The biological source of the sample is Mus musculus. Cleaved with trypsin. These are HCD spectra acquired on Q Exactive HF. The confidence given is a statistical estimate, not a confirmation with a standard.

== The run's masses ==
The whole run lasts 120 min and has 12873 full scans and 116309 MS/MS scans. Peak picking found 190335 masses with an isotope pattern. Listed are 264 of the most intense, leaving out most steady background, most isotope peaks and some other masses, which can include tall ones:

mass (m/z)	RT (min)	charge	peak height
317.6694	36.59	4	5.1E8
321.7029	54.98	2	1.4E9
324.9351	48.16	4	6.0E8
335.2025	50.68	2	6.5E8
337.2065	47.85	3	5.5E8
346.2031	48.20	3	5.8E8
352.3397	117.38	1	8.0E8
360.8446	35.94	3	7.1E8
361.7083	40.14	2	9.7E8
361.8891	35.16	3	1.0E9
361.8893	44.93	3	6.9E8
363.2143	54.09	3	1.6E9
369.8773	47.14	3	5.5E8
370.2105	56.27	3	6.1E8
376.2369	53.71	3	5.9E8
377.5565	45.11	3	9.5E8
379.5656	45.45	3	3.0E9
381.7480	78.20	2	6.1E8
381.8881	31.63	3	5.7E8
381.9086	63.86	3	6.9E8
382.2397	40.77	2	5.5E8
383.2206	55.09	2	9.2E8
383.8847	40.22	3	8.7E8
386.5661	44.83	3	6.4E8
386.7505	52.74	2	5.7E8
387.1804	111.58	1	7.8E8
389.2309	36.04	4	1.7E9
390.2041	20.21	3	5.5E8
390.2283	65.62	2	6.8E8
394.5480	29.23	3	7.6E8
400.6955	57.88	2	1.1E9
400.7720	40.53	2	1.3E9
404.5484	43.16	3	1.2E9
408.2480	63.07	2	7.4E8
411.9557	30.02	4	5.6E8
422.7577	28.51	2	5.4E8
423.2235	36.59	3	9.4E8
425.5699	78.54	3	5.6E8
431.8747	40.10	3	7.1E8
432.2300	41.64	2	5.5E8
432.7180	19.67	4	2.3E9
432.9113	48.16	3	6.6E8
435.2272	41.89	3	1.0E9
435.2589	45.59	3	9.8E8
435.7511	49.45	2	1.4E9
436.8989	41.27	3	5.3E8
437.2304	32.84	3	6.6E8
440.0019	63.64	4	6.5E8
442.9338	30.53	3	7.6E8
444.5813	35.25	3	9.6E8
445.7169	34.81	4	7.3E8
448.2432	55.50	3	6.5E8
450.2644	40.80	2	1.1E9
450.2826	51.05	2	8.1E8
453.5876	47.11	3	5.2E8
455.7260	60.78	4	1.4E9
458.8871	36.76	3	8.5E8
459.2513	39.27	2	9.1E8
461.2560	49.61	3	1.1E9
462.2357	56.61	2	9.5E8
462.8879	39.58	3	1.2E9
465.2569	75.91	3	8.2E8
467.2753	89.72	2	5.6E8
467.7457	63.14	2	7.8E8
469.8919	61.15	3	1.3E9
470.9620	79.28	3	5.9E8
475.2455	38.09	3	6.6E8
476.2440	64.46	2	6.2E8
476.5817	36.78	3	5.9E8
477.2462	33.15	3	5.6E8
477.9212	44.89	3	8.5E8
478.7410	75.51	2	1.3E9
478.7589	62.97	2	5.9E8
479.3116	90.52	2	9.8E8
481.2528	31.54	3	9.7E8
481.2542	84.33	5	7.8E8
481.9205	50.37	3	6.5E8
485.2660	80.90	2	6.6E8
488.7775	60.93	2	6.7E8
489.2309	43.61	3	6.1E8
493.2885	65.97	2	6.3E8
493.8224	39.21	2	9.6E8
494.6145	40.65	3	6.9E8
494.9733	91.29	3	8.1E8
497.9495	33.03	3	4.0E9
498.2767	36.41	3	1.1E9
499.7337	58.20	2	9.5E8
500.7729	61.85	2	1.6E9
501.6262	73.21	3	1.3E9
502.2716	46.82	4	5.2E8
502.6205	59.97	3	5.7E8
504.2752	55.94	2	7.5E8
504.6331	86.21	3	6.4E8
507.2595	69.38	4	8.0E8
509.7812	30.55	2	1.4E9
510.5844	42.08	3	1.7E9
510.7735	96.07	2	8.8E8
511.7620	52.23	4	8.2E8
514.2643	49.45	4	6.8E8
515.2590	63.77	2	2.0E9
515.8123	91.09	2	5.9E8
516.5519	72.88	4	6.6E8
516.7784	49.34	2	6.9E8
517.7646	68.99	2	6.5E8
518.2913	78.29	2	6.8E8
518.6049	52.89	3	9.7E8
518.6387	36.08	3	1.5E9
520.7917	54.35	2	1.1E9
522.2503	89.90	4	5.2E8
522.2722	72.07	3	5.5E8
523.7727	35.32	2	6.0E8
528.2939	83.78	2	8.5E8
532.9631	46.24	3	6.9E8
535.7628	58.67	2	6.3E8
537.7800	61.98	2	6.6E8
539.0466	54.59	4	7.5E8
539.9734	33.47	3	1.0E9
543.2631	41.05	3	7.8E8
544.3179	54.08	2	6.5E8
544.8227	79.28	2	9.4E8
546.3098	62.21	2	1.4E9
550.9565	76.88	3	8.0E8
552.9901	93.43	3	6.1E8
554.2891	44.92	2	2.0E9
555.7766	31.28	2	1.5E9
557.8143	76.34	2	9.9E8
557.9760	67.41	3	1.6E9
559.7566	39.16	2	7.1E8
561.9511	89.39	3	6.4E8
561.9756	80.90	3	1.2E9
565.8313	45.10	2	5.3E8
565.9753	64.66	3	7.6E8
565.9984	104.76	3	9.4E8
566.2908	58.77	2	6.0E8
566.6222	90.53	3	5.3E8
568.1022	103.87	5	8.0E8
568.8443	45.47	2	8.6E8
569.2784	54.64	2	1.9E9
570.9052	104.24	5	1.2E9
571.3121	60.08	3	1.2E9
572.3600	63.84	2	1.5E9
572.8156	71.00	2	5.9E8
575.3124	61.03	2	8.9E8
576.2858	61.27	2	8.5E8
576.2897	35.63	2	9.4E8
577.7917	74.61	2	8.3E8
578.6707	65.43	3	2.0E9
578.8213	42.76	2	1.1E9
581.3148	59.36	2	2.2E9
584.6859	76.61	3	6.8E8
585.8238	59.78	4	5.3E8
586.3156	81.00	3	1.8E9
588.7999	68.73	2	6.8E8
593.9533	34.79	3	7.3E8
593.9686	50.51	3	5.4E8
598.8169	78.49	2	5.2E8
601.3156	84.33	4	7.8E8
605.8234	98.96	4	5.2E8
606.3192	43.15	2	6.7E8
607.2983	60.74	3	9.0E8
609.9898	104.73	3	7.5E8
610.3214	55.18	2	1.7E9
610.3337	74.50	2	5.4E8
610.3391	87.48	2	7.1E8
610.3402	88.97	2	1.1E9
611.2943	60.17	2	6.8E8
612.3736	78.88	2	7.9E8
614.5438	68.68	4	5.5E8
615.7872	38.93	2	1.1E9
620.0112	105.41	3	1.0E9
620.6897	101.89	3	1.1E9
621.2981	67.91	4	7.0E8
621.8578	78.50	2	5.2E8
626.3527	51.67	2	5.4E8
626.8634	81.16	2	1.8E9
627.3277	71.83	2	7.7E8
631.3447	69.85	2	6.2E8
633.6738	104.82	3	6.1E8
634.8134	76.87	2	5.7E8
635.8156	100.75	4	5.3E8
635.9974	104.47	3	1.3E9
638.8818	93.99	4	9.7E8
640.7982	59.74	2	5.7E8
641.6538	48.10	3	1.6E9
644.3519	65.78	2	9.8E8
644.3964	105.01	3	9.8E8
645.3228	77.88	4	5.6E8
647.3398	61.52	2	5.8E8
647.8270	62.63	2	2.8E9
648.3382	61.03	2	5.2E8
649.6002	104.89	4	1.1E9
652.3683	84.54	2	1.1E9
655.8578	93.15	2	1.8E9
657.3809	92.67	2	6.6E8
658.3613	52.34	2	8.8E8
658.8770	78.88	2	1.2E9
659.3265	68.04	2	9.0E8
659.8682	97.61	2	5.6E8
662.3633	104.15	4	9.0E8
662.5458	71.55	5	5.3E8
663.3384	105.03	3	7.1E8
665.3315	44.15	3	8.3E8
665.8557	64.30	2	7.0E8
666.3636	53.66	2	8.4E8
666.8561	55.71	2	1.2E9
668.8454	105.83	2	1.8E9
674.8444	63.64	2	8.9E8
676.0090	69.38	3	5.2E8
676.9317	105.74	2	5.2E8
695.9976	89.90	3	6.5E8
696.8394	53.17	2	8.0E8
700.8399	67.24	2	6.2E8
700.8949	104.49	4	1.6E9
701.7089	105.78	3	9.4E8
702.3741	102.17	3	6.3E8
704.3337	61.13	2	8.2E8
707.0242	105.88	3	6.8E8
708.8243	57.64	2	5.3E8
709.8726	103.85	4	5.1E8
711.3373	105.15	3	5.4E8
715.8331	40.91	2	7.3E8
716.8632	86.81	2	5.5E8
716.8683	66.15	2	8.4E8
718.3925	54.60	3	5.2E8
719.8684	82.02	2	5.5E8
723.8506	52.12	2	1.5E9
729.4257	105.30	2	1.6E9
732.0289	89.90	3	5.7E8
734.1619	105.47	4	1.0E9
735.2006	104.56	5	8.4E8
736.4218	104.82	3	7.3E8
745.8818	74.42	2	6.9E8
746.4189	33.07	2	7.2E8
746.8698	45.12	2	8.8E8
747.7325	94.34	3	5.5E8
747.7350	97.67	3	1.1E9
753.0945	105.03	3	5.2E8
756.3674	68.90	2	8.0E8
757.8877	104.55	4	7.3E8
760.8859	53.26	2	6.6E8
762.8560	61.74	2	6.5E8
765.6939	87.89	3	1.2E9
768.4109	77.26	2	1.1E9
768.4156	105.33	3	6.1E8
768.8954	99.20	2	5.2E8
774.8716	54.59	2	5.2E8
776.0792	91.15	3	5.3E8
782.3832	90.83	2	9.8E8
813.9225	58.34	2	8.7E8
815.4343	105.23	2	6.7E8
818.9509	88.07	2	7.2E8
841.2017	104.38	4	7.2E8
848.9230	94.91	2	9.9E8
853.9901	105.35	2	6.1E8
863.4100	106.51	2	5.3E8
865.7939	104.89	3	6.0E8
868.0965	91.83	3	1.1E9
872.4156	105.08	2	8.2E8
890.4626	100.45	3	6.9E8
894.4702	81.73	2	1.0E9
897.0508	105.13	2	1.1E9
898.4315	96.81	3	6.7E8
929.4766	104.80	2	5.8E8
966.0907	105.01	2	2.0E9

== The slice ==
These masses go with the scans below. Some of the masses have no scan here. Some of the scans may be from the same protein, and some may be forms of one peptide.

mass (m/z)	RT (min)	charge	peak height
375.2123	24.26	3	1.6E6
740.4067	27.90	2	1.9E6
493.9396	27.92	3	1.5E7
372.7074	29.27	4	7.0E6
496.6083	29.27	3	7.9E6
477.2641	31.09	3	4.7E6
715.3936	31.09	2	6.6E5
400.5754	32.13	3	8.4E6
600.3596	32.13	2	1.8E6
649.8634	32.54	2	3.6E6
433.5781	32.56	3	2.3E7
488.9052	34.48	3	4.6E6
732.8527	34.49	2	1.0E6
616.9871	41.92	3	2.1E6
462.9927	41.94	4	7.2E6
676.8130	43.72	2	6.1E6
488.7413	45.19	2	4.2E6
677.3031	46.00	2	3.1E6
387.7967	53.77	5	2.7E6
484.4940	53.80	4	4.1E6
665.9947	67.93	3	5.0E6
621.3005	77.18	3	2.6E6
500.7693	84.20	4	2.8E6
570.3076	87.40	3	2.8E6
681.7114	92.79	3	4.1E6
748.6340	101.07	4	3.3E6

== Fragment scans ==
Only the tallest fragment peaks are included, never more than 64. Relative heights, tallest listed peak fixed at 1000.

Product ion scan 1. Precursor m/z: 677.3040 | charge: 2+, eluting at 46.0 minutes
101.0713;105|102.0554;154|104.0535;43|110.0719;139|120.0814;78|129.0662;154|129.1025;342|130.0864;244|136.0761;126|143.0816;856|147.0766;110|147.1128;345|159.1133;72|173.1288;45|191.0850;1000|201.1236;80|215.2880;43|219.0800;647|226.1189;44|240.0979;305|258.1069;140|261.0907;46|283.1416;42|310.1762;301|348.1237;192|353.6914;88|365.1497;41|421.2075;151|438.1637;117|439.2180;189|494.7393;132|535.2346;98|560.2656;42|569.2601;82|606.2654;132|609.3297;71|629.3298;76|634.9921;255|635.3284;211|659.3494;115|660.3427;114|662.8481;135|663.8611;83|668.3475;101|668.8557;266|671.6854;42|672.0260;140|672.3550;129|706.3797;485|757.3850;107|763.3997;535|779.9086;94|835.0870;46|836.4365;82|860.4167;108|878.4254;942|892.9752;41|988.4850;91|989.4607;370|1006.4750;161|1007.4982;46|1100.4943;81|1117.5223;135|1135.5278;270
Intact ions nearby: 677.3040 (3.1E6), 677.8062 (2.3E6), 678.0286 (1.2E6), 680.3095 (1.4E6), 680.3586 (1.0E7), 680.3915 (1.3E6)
Shortlist:
* SMEQN[Deamidated]GPGLEYK, probability 99%
Fragment assignments: Q immonium at 101.0713, E immonium at 102.0554, M immonium at 104.0535, y1-H2O at 129.1025, y1-NH3 at 130.0864, Y immonium at 136.0761, y1 at 147.1128, a2 at 191.0850, b2 at 219.0800, int(EQ-H2O) at 240.0979, int(EQ) at 258.1069, int(ME) at 261.0907, y2 at 310.1762, b3 at 348.1237, y6^2 at 353.6914, y3-H2O at 421.2075, y3 at 439.2180, y9-H2O^2 at 494.7393, y5 at 609.3297, y6 at 706.3797, y7 at 763.3997, y8-H2O at 860.4167, y8 at 878.4254, y9-H2O at 988.4850, y9-NH3 at 989.4607, y9 at 1006.4750, y10-H2O at 1117.5223, y10 at 1135.5278

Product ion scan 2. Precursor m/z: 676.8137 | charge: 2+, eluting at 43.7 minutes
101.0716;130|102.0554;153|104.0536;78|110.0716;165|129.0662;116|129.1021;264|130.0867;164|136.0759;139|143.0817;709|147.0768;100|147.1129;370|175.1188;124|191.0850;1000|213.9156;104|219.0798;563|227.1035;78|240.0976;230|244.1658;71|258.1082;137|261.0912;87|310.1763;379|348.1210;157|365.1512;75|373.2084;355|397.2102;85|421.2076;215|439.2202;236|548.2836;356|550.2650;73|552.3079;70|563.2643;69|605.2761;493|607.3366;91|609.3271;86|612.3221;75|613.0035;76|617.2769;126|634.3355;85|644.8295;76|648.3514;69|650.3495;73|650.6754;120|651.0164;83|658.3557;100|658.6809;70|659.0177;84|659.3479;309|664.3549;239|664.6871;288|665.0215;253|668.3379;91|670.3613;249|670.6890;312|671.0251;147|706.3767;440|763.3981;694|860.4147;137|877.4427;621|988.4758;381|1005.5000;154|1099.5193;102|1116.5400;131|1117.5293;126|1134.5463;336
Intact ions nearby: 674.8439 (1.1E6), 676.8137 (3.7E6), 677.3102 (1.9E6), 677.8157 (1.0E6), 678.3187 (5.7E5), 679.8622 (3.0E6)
Against scan 1, this peptide measures about 0.98 Da lighter. Shared peaks include scan 1's b2, b3, y1, y2, y3, y5, y6 and y7. Moved by the same mass: that scan's y8 to 877.4427, y9 to 1005.5000, y10 to 1134.5463.
Shortlist:
* SMEQNGPGLEYK, probability 99%
Fragment assignments: Q immonium at 101.0716, E immonium at 102.0554, M immonium at 104.0536, y1-H2O at 129.1021, y1-NH3 at 130.0867, Y immonium at 136.0759, y1 at 147.1129, a2 at 191.0850, b2 at 219.0798, int(EQ-H2O) at 240.0976, int(EQ) at 258.1082, int(ME) at 261.0912, y2 at 310.1763, b3 at 348.1210, int(PGLE) at 397.2102, y3-H2O at 421.2076, y3 at 439.2202, y4 at 552.3079, y5 at 609.3271, y6 at 706.3767, y7 at 763.3981, y8-NH3 at 860.4147, y8 at 877.4427, y9-NH3 at 988.4758, y9 at 1005.5000, y10-H2O at 1116.5400, y10 at 1134.5463

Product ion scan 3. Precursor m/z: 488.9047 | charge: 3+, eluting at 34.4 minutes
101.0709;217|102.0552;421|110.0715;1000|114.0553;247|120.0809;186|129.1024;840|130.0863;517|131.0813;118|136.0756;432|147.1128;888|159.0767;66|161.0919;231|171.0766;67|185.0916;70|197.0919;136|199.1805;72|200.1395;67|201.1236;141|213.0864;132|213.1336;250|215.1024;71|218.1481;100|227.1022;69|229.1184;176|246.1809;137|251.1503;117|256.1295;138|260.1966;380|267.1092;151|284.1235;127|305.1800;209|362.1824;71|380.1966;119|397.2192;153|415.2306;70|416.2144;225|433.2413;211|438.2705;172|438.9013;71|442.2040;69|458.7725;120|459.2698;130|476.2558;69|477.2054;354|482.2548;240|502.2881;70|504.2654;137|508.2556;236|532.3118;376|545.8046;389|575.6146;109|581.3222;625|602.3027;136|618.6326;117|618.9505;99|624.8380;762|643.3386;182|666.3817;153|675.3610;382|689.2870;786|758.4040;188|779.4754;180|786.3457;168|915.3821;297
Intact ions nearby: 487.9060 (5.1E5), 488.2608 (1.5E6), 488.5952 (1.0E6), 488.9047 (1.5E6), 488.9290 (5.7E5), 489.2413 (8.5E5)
Shortlist:
* EDLHPDPEVQSAK, probability 99%
Fragment assignments: Q immonium at 101.0709, a1 at 102.0552, H immonium at 110.0715, y1-H2O at 129.1024, y1-NH3 at 130.0863, int(SA-CO) at 131.0813, y1 at 147.1128, int(SA) at 159.0767, int(PD-CO) at 185.0916, y2-H2O at 200.1395, y2-NH3 at 201.1236, int(PD) at 213.0864, y2 at 218.1481, int(PE) at 227.1022, int(DL) at 229.1184, int(LH) at 251.1503, y3 at 305.1800, y4-H2O at 415.2306, y4-NH3 at 416.2144, y4 at 433.2413, b4-H2O at 477.2054, y5 at 532.3118, y11-NH3^2 at 602.3027, y6-H2O at 643.3386, b6-H2O at 689.2870, y7 at 758.4040, b7-H2O at 786.3457, b8-H2O at 915.3821

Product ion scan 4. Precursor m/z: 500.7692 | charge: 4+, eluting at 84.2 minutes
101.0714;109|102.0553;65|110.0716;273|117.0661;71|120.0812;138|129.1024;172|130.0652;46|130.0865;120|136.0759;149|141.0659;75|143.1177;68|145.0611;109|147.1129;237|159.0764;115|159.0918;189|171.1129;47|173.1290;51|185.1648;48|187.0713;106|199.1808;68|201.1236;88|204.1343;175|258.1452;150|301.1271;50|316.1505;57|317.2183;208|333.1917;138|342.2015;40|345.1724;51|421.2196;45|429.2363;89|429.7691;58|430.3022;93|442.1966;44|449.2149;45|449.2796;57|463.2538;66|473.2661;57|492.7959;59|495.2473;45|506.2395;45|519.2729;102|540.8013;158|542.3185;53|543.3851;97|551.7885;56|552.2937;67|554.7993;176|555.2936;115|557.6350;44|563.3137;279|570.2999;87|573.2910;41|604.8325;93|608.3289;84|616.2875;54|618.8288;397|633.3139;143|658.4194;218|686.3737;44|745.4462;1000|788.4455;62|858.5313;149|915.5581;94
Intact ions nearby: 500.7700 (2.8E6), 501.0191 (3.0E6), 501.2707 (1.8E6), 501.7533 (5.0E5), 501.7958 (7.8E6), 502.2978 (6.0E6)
Shortlist:
* ETVHGLLRGYQINWWK, probability 90%
Fragment assignments: Q immonium at 101.0714, a1 at 102.0553, H immonium at 110.0716, y1-H2O at 129.1024, y1-NH3 at 130.0865, Y immonium at 136.0759, y1 at 147.1129, W immonium at 159.0918, y2 at 333.1917, b4-H2O at 449.2149, b9-H2O^2 at 473.2661, b5-H2O at 506.2395, y3 at 519.2729, b10-H2O^2 at 554.7993, b10-NH3^2 at 555.2936, y13^3 at 557.6350, y4-NH3 at 616.2875, b11-H2O^2 at 618.8288, y4 at 633.3139

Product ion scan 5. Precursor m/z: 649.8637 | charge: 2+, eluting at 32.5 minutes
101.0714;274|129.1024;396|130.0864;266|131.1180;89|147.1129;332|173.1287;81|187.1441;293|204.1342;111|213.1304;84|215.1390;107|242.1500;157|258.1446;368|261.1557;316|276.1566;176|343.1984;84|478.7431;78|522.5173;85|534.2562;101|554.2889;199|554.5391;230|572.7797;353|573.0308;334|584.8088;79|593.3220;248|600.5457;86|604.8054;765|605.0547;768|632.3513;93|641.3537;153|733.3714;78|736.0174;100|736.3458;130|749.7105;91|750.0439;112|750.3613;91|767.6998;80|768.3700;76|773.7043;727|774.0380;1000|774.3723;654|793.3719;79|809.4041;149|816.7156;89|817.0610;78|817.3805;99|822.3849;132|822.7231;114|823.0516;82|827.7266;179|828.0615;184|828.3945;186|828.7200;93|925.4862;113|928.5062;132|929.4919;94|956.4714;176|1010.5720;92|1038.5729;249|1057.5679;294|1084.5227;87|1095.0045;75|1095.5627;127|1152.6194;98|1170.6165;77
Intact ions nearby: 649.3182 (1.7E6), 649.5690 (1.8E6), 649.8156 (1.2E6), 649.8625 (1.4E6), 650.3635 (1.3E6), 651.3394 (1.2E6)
Shortlist:
* IQENVRNAIGGK, probability 99%
Fragment assignments: Q immonium at 101.0714, y1-H2O at 129.1024, y1-NH3 at 130.0864, y1 at 147.1129, y2 at 204.1342, b2 at 242.1500, y3 at 261.1557, a3 at 343.1984, y11-NH3^2 at 584.8088, y11^2 at 593.3220, parent-NH3^2 at 641.3537, b8 at 925.4862, a9 at 1010.5720, b9 at 1038.5729, y10 at 1057.5679, b11 at 1152.6194

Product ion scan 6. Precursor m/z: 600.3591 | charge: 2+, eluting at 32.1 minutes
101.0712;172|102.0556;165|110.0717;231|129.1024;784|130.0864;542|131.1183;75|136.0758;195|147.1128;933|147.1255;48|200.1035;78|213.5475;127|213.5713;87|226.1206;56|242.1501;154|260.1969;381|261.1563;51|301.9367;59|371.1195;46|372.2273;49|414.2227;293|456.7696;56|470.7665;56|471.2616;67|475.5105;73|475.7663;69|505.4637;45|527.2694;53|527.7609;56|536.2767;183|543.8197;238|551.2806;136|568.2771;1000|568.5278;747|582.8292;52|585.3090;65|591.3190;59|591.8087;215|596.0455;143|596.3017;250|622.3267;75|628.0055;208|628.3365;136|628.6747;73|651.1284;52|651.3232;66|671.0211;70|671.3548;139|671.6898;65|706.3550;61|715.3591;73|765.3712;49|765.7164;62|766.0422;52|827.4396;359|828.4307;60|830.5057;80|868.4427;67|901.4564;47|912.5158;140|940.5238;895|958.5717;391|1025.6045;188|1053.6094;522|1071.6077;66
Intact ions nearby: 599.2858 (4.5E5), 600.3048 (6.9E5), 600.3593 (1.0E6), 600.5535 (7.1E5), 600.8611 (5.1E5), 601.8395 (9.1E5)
Shortlist:
* IQQTREALLK, probability 90%
Fragment assignments: Q immonium at 101.0712, E immonium at 102.0556, y1-H2O at 129.1024, y1-NH3 at 130.0864, y1 at 147.1128, b2 at 242.1501, y2 at 260.1969, b7^2 at 414.2227, b8^2 at 470.7665, b4 at 471.2616, y9^2 at 543.8197, b7 at 827.4396, y7 at 830.5057, b8 at 940.5238, y8 at 958.5717, b9 at 1053.6094

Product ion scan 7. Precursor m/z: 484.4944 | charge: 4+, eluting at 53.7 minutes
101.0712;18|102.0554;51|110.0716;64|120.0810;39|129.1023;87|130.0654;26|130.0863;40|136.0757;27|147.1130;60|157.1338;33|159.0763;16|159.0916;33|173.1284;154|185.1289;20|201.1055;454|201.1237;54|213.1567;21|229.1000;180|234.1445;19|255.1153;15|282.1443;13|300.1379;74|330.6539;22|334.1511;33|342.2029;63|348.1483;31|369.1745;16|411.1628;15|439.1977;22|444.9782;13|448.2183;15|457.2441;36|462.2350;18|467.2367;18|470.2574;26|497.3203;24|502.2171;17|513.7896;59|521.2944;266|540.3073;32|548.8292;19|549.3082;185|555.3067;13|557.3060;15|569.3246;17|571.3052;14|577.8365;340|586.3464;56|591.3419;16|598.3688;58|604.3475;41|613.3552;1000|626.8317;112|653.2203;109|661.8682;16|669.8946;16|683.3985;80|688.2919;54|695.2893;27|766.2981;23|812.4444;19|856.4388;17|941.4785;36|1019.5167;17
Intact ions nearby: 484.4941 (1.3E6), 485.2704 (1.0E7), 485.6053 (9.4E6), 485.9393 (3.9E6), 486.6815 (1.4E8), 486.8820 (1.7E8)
Shortlist:
* ASHDFHVTVEEPPRWK, probability 90%
Fragment assignments: E immonium at 102.0554, H immonium at 110.0716, F immonium at 120.0810, y1-H2O at 129.1023, y1-NH3 at 130.0863, y1 at 147.1130, b2 at 159.0763, W immonium at 159.0916, y5^2 at 342.2029, b6^2 at 348.1483, b4 at 411.1628, b8-H2O^2 at 439.1977, y14^4 at 444.9782, y7-H2O^2 at 462.2350, y4-NH3 at 569.3246, y9^2 at 571.3052, y4 at 586.3464, y5 at 683.3985, b6 at 695.2893, y6 at 812.4444, y7 at 941.4785

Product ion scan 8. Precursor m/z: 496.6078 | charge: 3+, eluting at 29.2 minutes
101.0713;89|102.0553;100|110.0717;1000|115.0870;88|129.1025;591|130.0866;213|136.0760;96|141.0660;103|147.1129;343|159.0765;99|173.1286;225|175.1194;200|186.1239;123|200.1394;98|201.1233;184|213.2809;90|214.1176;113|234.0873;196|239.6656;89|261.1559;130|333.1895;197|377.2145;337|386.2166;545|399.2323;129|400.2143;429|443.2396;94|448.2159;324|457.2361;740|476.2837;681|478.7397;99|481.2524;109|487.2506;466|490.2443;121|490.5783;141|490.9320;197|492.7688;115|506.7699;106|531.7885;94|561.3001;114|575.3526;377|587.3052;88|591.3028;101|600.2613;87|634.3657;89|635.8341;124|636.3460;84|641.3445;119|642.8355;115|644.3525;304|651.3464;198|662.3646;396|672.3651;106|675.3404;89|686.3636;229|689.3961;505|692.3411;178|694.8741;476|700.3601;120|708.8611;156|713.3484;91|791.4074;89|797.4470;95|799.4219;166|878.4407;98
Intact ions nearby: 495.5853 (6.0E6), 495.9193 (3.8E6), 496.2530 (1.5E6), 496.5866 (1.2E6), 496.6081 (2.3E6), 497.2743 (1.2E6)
Shortlist:
* VTSRFAHNVVTTR, probability 99%
Fragment assignments: H immonium at 110.0717, a2 at 173.1286, y1 at 175.1194, b2 at 201.1233, b4-NH3^2 at 214.1176, y3 at 377.2145, b7^2 at 400.2143, b8^2 at 457.2361, y4 at 476.2837, parent-NH3^3 at 490.9320, b9^2 at 506.7699, y5 at 575.3526, a6 at 634.3657, y11-NH3^2 at 635.8341, y11^2 at 644.3525, b6 at 662.3646, y6-NH3 at 672.3651, y12-NH3^2 at 686.3636, y6 at 689.3961, y12^2 at 694.8741, b7 at 799.4219
Another precursor seems to contribute: HRVIGSGCNLDSAR, charge 3, m/z 495.59; its peaks: y3 at 333.1895, y4 at 448.2159, y5 at 561.3001, y6 at 675.3404

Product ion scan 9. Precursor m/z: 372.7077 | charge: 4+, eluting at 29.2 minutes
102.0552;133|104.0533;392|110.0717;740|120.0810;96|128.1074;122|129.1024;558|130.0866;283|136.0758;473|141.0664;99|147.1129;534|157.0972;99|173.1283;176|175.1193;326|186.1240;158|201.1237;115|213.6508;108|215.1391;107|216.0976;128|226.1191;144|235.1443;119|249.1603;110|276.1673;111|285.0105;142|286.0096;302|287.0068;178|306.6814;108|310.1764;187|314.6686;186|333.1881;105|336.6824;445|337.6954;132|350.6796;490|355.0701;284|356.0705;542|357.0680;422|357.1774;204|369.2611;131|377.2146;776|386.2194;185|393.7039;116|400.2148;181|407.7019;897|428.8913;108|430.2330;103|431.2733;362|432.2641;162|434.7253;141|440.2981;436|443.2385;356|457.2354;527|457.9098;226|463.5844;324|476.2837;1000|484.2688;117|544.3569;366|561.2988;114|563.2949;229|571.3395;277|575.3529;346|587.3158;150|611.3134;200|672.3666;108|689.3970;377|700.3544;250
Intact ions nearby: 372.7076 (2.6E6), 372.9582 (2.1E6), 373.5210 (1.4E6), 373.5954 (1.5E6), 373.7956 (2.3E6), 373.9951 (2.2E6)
Same neutral mass as scan 8, in a different charge state and at about the same time. The peaks in common include that scan's b2, b7^2, b8^2, y1, y3, y4, y5 and y6.
Shortlist:
* VTSRFAHNVVTTR, probability 99%
Fragment assignments: H immonium at 110.0717, F immonium at 120.0810, a2 at 173.1283, y1 at 175.1193, b2 at 201.1237, y2 at 276.1673, y3 at 377.2146, b7^2 at 400.2148, b8^2 at 457.2354, y12^3 at 463.5844, y4 at 476.2837, y5 at 575.3529, y6-NH3 at 672.3666, y6 at 689.3970
Another precursor seems to contribute: RIVAMIARGK, charge 3, m/z 372.23; its peaks: y1 at 147.1129, b3 at 369.2611, y4 at 431.2733, b4 at 440.2981, y5 at 544.3569, b5 at 571.3395

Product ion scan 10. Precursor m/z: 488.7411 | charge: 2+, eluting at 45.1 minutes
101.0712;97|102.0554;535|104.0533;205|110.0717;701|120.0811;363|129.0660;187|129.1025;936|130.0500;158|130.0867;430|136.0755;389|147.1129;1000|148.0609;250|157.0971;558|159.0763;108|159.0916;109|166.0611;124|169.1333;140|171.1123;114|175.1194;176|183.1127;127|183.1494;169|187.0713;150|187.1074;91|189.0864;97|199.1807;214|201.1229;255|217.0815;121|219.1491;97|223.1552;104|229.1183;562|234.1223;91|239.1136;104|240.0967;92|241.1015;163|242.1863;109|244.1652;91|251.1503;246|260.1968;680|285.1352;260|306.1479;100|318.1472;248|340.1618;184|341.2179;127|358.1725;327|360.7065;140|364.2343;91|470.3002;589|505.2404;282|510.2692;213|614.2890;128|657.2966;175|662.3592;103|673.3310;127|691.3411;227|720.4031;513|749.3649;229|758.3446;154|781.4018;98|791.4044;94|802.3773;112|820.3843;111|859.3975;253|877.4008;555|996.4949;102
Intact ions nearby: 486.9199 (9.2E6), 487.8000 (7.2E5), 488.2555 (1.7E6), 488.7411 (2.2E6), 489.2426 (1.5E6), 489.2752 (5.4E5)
Shortlist:
* VGESVFHTT, probability 99%
Fragment assignments: y1-H2O at 102.0554, H immonium at 110.0717, F immonium at 120.0811, a2 at 129.1025, b2 at 157.0971, y3-H2O at 340.1618, y3 at 358.1725, y4 at 505.2404, y6-H2O at 673.3310, y6 at 691.3411, y7-H2O at 802.3773, y7 at 820.3843, y8-H2O at 859.3975, y8 at 877.4008

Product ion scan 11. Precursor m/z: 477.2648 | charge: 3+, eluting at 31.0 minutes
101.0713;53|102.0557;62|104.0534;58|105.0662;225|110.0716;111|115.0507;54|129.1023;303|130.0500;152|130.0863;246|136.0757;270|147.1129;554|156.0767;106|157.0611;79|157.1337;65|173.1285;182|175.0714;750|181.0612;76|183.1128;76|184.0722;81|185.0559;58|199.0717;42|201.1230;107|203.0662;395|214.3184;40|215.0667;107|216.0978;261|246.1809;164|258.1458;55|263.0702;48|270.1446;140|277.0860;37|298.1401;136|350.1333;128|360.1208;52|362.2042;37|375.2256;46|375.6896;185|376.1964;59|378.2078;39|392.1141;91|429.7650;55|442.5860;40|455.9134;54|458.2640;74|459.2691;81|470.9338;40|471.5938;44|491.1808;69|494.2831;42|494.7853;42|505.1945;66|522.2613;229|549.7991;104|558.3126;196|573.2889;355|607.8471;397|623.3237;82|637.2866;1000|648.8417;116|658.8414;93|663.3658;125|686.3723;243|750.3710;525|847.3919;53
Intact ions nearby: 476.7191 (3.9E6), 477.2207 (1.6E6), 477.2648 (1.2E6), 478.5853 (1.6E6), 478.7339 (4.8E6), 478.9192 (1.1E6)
Shortlist:
* SQVQEVRQLSQK, probability 99%
Fragment assignments: Q immonium at 101.0713, E immonium at 102.0557, y1-H2O at 129.1023, y1-NH3 at 130.0863, y1 at 147.1129, b2-NH3 at 199.0717, b2 at 216.0978, y2-NH3 at 258.1458, b3-NH3 at 298.1401, y3 at 362.2042, y7^2 at 429.7650, y4-NH3 at 458.2640, y8^2 at 494.2831, y8^2 13C at 494.7853, y9-NH3^2 at 549.7991, y9^2 at 558.3126, y10^2 at 607.8471, y11-NH3^2 at 663.3658
Another precursor seems to contribute: DSLDM[Oxidation]EVK, charge 2, m/z 476.72; its peaks: b2 at 203.0662, y2 at 246.1809, y3 at 375.2256, y4 at 522.2613, y5 at 637.2866, y6 at 750.3710

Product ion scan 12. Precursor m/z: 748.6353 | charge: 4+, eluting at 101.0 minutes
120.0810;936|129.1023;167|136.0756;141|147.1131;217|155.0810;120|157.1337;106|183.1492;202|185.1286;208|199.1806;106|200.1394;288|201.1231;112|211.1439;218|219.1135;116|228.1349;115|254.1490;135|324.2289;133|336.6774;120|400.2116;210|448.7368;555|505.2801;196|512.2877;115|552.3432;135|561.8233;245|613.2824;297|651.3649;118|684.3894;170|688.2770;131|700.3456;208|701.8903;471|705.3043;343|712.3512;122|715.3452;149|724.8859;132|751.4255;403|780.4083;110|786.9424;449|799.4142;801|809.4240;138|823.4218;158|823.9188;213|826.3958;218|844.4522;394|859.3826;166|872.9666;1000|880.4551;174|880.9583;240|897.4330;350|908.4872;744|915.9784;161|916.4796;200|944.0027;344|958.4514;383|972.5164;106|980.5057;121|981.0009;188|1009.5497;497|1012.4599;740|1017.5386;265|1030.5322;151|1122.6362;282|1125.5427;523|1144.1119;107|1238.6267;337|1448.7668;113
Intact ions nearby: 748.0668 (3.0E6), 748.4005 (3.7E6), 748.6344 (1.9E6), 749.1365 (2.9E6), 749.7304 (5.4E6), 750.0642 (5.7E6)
Shortlist:
* MMQTNVPGVFAAGDAVTFPLAWRNNRK, probability 90%
Fragment assignments: F immonium at 120.0810, y1-H2O at 129.1023, y1 at 147.1131, int(VPG) at 254.1490, y10^2 at 651.3649, b6-NH3 at 688.2770, y11^2 at 701.8903, b6 at 705.3043, y12^2 at 751.4255, y13^2 at 786.9424, y14^2 at 844.4522, b8 at 859.3826, y15^2 at 872.9666, y16^2 at 908.4872, y17^2 at 944.0027, b9 at 958.4514, y18^2 at 1017.5386, y21^2 at 1144.1119

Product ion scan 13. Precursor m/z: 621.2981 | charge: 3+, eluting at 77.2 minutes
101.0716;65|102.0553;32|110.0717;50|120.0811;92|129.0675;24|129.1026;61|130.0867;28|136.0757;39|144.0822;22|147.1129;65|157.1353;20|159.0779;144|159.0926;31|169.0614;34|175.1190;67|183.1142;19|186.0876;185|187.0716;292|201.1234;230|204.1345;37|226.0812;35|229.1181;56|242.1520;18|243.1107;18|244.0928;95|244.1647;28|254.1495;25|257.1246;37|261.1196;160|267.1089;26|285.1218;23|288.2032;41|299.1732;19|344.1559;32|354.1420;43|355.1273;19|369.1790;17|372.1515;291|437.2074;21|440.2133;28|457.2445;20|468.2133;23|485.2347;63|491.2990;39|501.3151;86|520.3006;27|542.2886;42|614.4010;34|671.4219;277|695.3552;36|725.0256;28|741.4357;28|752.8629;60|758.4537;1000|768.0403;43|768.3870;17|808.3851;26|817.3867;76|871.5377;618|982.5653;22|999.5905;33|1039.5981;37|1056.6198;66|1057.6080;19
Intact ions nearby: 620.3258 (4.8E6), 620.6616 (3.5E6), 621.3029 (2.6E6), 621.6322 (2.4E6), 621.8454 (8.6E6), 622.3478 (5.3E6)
Shortlist:
* DLEN[Deamidated]GQMREVELGWGK, probability 30%
Fragment assignments: Q immonium at 101.0716, E immonium at 102.0553, y1-H2O at 129.1026, y1-NH3 at 130.0867, y1 at 147.1129, W immonium at 159.0926, a2 at 201.1234, y2 at 204.1345, b2 at 229.1181, y12^2 at 695.3552, y13^2 at 752.8629, y14-H2O^2 at 808.3851, y14^2 at 817.3867

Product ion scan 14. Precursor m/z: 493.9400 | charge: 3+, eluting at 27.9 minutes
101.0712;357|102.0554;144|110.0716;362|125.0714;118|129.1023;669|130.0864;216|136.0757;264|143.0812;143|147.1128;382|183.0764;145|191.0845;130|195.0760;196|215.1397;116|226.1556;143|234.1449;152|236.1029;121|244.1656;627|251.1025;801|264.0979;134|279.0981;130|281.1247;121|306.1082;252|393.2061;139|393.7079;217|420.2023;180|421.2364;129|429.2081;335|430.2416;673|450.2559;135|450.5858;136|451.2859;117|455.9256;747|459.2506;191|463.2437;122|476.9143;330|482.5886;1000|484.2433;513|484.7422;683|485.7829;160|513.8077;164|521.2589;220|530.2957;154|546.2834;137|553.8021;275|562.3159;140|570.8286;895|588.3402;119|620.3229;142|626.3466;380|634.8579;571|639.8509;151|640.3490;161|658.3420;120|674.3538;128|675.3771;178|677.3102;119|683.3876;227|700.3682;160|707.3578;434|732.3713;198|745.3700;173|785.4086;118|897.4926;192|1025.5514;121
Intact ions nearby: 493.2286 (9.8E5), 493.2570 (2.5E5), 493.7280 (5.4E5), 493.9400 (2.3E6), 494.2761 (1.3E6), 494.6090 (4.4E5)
Shortlist:
* NPQNIRVQASQPK, probability 99%
Fragment assignments: Q immonium at 101.0712, y1-H2O at 129.1023, y1-NH3 at 130.0864, y1 at 147.1128, b2-NH3 at 195.0760, y2-H2O at 226.1556, y2 at 244.1656, y12^3 at 455.9256, y9^2 at 513.8077, y5 at 530.2957, b10-NH3^2 at 546.2834, y10-NH3^2 at 562.3159, y10^2 at 570.8286, y11-NH3^2 at 626.3466, y11^2 at 634.8579, y6-H2O at 640.3490, y12^2 at 683.3876

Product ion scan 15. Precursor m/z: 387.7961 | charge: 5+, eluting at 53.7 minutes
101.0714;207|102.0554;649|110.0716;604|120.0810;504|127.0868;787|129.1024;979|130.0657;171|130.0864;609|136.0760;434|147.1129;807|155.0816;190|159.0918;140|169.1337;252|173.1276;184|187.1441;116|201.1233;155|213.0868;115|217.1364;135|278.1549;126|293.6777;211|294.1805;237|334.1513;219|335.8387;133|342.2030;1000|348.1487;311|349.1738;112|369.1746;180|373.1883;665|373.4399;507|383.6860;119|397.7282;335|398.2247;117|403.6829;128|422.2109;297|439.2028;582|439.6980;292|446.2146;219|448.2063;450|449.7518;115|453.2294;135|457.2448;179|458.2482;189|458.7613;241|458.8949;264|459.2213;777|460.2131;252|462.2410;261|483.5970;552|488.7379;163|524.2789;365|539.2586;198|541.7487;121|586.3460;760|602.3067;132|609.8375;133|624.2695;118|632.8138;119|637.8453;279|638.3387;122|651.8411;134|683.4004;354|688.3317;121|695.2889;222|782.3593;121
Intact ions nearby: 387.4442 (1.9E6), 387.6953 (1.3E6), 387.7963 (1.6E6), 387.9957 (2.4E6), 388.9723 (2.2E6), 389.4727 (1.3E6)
Same neutral mass as scan 7, in a different charge state and at about the same time. The peaks in common include scan 7's b6, b6^2, y1, y4, y5 and y5^2.
Shortlist:
* ASHDFHVTVEEPPRWK, probability 90%
Fragment assignments: E immonium at 102.0554, H immonium at 110.0716, F immonium at 120.0810, y1-H2O at 129.1024, y1-NH3 at 130.0864, y1 at 147.1129, W immonium at 159.0918, y4^2 at 293.6777, y5^2 at 342.2030, b6^2 at 348.1487, b8-H2O^2 at 439.2028, b8^2 at 448.2063, y7-H2O^2 at 462.2410, b9-H2O^2 at 488.7379, y4 at 586.3460, y5 at 683.4004, b6 at 695.2889

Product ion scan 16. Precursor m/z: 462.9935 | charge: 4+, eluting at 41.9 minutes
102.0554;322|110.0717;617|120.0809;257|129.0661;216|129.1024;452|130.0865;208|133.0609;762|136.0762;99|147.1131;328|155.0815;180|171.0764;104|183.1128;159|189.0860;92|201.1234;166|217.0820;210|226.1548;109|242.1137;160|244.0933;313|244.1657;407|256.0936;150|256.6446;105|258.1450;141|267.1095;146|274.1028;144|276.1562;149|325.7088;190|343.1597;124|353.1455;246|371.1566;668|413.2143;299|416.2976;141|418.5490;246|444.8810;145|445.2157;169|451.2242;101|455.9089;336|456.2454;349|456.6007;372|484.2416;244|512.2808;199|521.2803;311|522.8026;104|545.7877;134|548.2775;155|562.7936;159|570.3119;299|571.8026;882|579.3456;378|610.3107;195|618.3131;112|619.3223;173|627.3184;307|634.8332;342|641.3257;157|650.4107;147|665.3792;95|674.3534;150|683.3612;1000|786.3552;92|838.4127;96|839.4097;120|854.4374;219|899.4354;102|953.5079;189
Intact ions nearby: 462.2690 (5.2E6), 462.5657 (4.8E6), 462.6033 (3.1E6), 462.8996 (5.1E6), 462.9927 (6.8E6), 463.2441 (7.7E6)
Shortlist:
* PGSELPEGRATIEVHEK, probability 99%
Fragment assignments: E immonium at 102.0554, H immonium at 110.0717, y1-H2O at 129.1024, y1-NH3 at 130.0865, y1 at 147.1131, b2 at 155.0815, b3 at 242.1137, int(GSE-H2O) at 256.0936, y4^2 at 256.6446, y2-H2O at 258.1450, int(GSE) at 274.1028, y2 at 276.1562, a4 at 343.1597, b4-H2O at 353.1455, b4 at 371.1566, y3 at 413.2143, y12^3 at 455.9089, a5 at 456.2454, b5 at 484.2416, y4 at 512.2808, b11^2 at 548.2775, y10^2 at 570.3119, y11^2 at 634.8332, y5 at 641.3257, y12-H2O^2 at 674.3534, y12^2 at 683.3612

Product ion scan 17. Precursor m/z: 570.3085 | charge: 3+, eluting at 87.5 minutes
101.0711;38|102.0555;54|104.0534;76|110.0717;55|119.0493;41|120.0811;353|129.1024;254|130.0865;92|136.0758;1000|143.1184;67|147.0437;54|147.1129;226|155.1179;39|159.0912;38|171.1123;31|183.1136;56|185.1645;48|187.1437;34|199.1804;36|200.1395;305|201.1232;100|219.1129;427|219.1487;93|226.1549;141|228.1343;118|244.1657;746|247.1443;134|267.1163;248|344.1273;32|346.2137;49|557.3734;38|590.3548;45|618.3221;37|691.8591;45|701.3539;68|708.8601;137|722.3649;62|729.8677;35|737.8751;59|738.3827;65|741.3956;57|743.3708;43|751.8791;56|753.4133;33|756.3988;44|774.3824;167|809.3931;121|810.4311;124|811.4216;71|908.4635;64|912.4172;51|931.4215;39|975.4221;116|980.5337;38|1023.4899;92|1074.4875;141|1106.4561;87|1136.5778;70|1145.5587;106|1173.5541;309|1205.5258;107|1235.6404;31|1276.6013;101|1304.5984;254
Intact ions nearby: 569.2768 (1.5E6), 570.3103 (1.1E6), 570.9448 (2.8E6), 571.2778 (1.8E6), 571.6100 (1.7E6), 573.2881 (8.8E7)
Shortlist:
* NIVFVIDVSGSMSGRK, probability 99%
Fragment assignments: M immonium at 104.0534, F immonium at 120.0811, y1-H2O at 129.1024, y1-NH3 at 130.0865, y1 at 147.1129, a2 at 200.1395, b2 at 228.1343, int(VFV) at 346.2137, y12^2 at 618.3221, y13^2 at 691.8591, y7 at 722.3649, y14^2 at 741.3956, y8 at 809.3931, y9 at 908.4635, y10 at 1023.4899, y11 at 1136.5778, y12 at 1235.6404

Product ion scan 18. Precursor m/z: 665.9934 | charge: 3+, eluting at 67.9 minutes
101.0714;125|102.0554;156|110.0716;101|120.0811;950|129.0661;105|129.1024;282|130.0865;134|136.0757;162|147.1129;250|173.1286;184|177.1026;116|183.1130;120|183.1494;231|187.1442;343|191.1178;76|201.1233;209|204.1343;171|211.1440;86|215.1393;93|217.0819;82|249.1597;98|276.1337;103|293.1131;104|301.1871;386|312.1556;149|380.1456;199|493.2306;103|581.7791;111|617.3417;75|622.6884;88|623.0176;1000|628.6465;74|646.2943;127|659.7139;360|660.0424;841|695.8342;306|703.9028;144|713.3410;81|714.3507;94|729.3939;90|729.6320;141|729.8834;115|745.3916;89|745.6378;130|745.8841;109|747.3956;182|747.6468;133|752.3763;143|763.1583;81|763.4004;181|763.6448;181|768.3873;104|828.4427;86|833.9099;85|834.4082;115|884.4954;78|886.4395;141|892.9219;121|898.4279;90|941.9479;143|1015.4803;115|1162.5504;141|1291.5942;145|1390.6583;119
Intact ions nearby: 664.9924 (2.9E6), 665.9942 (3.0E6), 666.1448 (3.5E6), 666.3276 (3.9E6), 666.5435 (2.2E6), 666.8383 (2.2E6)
Shortlist:
* ISEYIVEFEGNREEPGK, probability 99%
Fragment assignments: E immonium at 102.0554, F immonium at 120.0811, y1-H2O at 129.1024, y1-NH3 at 130.0865, Y immonium at 136.0757, y1 at 147.1129, a2 at 173.1286, b2-H2O at 183.1130, b2 at 201.1233, y2 at 204.1343, int(SE) at 217.0819, int(EY) at 293.1131, y3 at 301.1871, b3-H2O at 312.1556, int(SEY) at 380.1456, b4 at 493.2306, y10^2 at 581.7791, y11^2 at 646.2943, y12^2 at 695.8342, y13^2 at 752.3763, y14^2 at 833.9099, y14^2 13C at 834.4082, y8 at 886.4395, y15^2 at 898.4279, y16^2 at 941.9479, y9 at 1015.4803, y10 at 1162.5504, y11 at 1291.5942, y12 at 1390.6583

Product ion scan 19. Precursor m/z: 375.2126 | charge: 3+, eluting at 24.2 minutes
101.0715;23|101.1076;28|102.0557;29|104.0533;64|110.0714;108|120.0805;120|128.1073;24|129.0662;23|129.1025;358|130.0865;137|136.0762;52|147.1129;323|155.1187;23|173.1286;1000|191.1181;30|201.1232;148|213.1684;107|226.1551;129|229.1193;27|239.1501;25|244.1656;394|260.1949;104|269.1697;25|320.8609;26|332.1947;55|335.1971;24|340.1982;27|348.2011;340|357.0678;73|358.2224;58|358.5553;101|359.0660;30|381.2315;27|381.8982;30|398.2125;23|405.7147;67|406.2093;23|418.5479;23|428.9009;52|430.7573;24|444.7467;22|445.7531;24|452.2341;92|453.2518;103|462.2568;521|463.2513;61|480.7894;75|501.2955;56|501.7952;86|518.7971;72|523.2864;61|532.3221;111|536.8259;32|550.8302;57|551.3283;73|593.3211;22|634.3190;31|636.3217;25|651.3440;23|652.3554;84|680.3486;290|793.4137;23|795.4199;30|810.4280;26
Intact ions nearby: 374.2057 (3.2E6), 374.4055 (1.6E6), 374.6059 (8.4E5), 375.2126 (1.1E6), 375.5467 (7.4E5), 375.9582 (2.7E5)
Shortlist:
* SLLDGRTHPK, probability 99%
Fragment assignments: K immonium at 101.1076, H immonium at 110.0714, y1-H2O at 129.1025, y1-NH3 at 130.0865, y1 at 147.1129, a2 at 173.1286, y3^2 at 191.1181, b2 at 201.1232, y2-H2O at 226.1551, int(LD) at 229.1193, y2 at 244.1656, y6^2 at 348.2011, y7^2 at 405.7147, int(GRTH) at 452.2341, y8-H2O^2 at 453.2518, y8^2 at 462.2568, y9^2 at 518.7971, y7 at 810.4280

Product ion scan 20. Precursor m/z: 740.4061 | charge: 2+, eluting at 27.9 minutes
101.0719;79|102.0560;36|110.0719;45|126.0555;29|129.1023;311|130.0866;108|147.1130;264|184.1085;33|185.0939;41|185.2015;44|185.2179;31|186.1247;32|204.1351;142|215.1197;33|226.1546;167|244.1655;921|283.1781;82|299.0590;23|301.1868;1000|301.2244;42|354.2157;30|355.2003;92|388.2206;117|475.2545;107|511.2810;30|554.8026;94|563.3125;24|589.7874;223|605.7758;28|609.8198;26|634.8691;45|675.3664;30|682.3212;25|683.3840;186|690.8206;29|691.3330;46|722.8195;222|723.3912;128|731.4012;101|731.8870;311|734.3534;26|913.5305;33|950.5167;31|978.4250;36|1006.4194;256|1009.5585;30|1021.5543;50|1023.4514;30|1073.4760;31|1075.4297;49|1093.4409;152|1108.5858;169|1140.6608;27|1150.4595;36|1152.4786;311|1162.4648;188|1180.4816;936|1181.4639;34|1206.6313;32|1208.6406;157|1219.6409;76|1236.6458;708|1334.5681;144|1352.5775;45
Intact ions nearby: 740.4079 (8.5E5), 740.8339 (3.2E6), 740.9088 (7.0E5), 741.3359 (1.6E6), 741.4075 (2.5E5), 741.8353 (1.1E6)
Same neutral mass as scan 14, at another charge and at about the same time. The peaks in common include that scan's y1, y2 and y12^2.
Shortlist:
* NPQNIRVQASQPK, probability 99%
Fragment assignments: Q immonium at 101.0719, y1-H2O at 129.1023, y1-NH3 at 130.0866, y1 at 147.1130, a2 at 184.1085, y2-H2O at 226.1546, y2 at 244.1655, y3-H2O at 354.2157, y3-NH3 at 355.2003, b9^2 at 511.2810, b10^2 at 554.8026, b11-H2O^2 at 609.8198, y12^2 at 683.3840, b6 at 723.3912, parent-H2O^2 at 731.4012, parent-NH3^2 at 731.8870, y8 at 913.5305, b8 at 950.5167, b9 at 1021.5543, b10 at 1108.5858, b11 at 1236.6458

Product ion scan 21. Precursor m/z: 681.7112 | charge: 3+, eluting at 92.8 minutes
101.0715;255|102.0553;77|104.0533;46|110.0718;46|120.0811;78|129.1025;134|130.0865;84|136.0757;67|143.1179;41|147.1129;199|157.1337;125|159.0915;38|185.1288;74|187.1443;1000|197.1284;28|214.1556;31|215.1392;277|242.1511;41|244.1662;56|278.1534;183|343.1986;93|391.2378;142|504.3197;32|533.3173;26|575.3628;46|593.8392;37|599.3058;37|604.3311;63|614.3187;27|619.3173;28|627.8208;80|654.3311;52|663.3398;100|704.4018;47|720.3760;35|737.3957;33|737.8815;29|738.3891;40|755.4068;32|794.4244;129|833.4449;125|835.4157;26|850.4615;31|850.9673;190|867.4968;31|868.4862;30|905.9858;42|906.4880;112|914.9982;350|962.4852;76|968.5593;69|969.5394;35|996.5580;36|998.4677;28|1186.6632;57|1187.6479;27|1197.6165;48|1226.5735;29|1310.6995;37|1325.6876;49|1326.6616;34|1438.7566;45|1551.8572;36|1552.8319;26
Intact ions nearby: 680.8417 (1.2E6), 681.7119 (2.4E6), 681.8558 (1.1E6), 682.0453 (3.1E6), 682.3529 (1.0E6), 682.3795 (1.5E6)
Shortlist:
* TLQILRENLEEEAIIMK, probability 99%
Fragment assignments: Q immonium at 101.0715, E immonium at 102.0553, M immonium at 104.0533, y1-H2O at 129.1025, y1-NH3 at 130.0865, y1 at 147.1129, int(AI-CO) at 157.1337, int(AI) at 185.1288, a2 at 187.1443, b2-H2O at 197.1284, int(LQ-CO) at 214.1556, b2 at 215.1392, int(LQ) at 242.1511, y2 at 278.1534, b3 at 343.1986, y3 at 391.2378, y4 at 504.3197, y5 at 575.3628, y6 at 704.4018, y12^2 at 737.8815, y12^2 13C at 738.3891, y13^2 at 794.4244, y7 at 833.4449, y14^2 at 850.9673, y15-H2O^2 at 905.9858, y15-NH3^2 at 906.4880, y15^2 at 914.9982, y8 at 962.4852, b8 at 968.5593

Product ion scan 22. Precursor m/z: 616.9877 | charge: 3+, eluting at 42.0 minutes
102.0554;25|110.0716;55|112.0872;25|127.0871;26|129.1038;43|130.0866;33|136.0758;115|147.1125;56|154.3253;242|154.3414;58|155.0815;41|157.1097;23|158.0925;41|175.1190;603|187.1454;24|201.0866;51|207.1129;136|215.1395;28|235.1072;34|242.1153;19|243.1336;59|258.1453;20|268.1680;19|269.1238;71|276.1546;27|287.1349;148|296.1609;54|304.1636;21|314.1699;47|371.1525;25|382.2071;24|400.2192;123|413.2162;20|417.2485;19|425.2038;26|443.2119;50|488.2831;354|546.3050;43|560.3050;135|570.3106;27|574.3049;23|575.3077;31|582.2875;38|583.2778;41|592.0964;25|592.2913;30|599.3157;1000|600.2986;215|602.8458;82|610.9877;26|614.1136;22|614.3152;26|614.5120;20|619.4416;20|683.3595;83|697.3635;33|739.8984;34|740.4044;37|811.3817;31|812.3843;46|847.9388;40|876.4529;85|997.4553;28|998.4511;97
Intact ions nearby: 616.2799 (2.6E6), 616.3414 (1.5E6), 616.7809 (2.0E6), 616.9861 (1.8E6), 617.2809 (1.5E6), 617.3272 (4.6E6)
The same neutral mass as scan 16, at another charge and at about the same time. Shared peaks include scan 16's b2, b3, b4, y1, y2, y3, y10^2 and y12^2.
Shortlist:
* PGSELPEGRATIEVHEK, probability 90%
Fragment assignments: E immonium at 102.0554, H immonium at 110.0716, R-NH3 immonium at 112.0872, a2 at 127.0871, y1-H2O at 129.1038, y1-NH3 at 130.0866, y1 at 147.1125, b2 at 155.0815, y3^2 at 207.1129, b3 at 242.1153, y2-H2O at 258.1453, y2 at 276.1546, b4 at 371.1525, y3 at 413.2162, y10^2 at 570.3106, parent-H2O^3 at 610.9877, y12^2 at 683.3595, y13^2 at 739.8984, y13^2 13C at 740.4044, y15^2 at 847.9388, y16^2 at 876.4529

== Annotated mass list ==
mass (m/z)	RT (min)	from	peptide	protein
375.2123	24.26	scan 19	SLLDGRTHPK	Chl1
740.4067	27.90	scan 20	NPQNIRVQASQPK	Chl1
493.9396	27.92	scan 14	NPQNIRVQASQPK	Chl1
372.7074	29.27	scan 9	VTSRFAHNVVTTR	Itih3
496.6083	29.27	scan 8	VTSRFAHNVVTTR	Itih3
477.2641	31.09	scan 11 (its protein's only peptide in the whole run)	SQVQEVRQLSQK	Diablo (rests on one peptide)
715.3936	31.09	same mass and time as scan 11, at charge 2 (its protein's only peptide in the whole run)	SQVQEVRQLSQK	Diablo (rests on one peptide)
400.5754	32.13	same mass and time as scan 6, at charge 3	IQQTREALLK	Itih3
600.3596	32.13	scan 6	IQQTREALLK	Itih3
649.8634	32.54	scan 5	IQENVRNAIGGK	Itih3
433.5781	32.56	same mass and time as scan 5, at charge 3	IQENVRNAIGGK	Itih3
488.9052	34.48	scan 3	EDLHPDPEVQSAK	Chl1
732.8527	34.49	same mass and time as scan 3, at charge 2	EDLHPDPEVQSAK	Chl1
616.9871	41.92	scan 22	PGSELPEGRATIEVHEK	Chl1
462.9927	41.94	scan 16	PGSELPEGRATIEVHEK	Chl1
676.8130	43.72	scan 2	SMEQNGPGLEYK	Chl1
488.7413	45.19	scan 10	VGESVFHTT	Ndufa13
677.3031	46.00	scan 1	SMEQN[Deamidated]GPGLEYK	Chl1
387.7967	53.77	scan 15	ASHDFHVTVEEPPRWK	Chl1
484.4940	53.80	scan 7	ASHDFHVTVEEPPRWK	Chl1
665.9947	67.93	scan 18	ISEYIVEFEGNREEPGK	Chl1
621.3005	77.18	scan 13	DLEN[Deamidated]GQMREVELGWGK (only a guess)	Aifm3, if the peptide is right
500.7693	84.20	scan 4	ETVHGLLRGYQINWWK	Chl1
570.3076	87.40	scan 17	NIVFVIDVSGSMSGRK	Itih3
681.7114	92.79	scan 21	TLQILRENLEEEAIIMK	Ndufa13
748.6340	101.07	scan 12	MMQTNVPGVFAAGDAVTFPLAWRNNRK	Aifm3

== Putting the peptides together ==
- Scans 1, 2, 3, 4, 7, 14, 15, 16, 18, 19, 20 and 22: 8 peptides of Neural cell adhesion molecule L1-like protein (Chl1, P70232). These scans cover residues 277-293, 319-334, 642-658, 714-726, 737-748, 836-851, 854-863 and 1118-1130 of its 1209 residues.
- Scans 5, 6, 8, 9 and 17: 4 peptides of Inter-alpha-trypsin inhibitor heavy chain H3 (Itih3, Q61704). These scans cover residues 54-66, 284-309 and 408-419 of its 889 residues.
- Scans 10 and 21: 2 peptides of NADH dehydrogenase [ubiquinone] 1 alpha subcomplex subunit 13 (Ndufa13, Q9ERS2). These scans cover residues 83-99 and 106-114 of its 144 residues.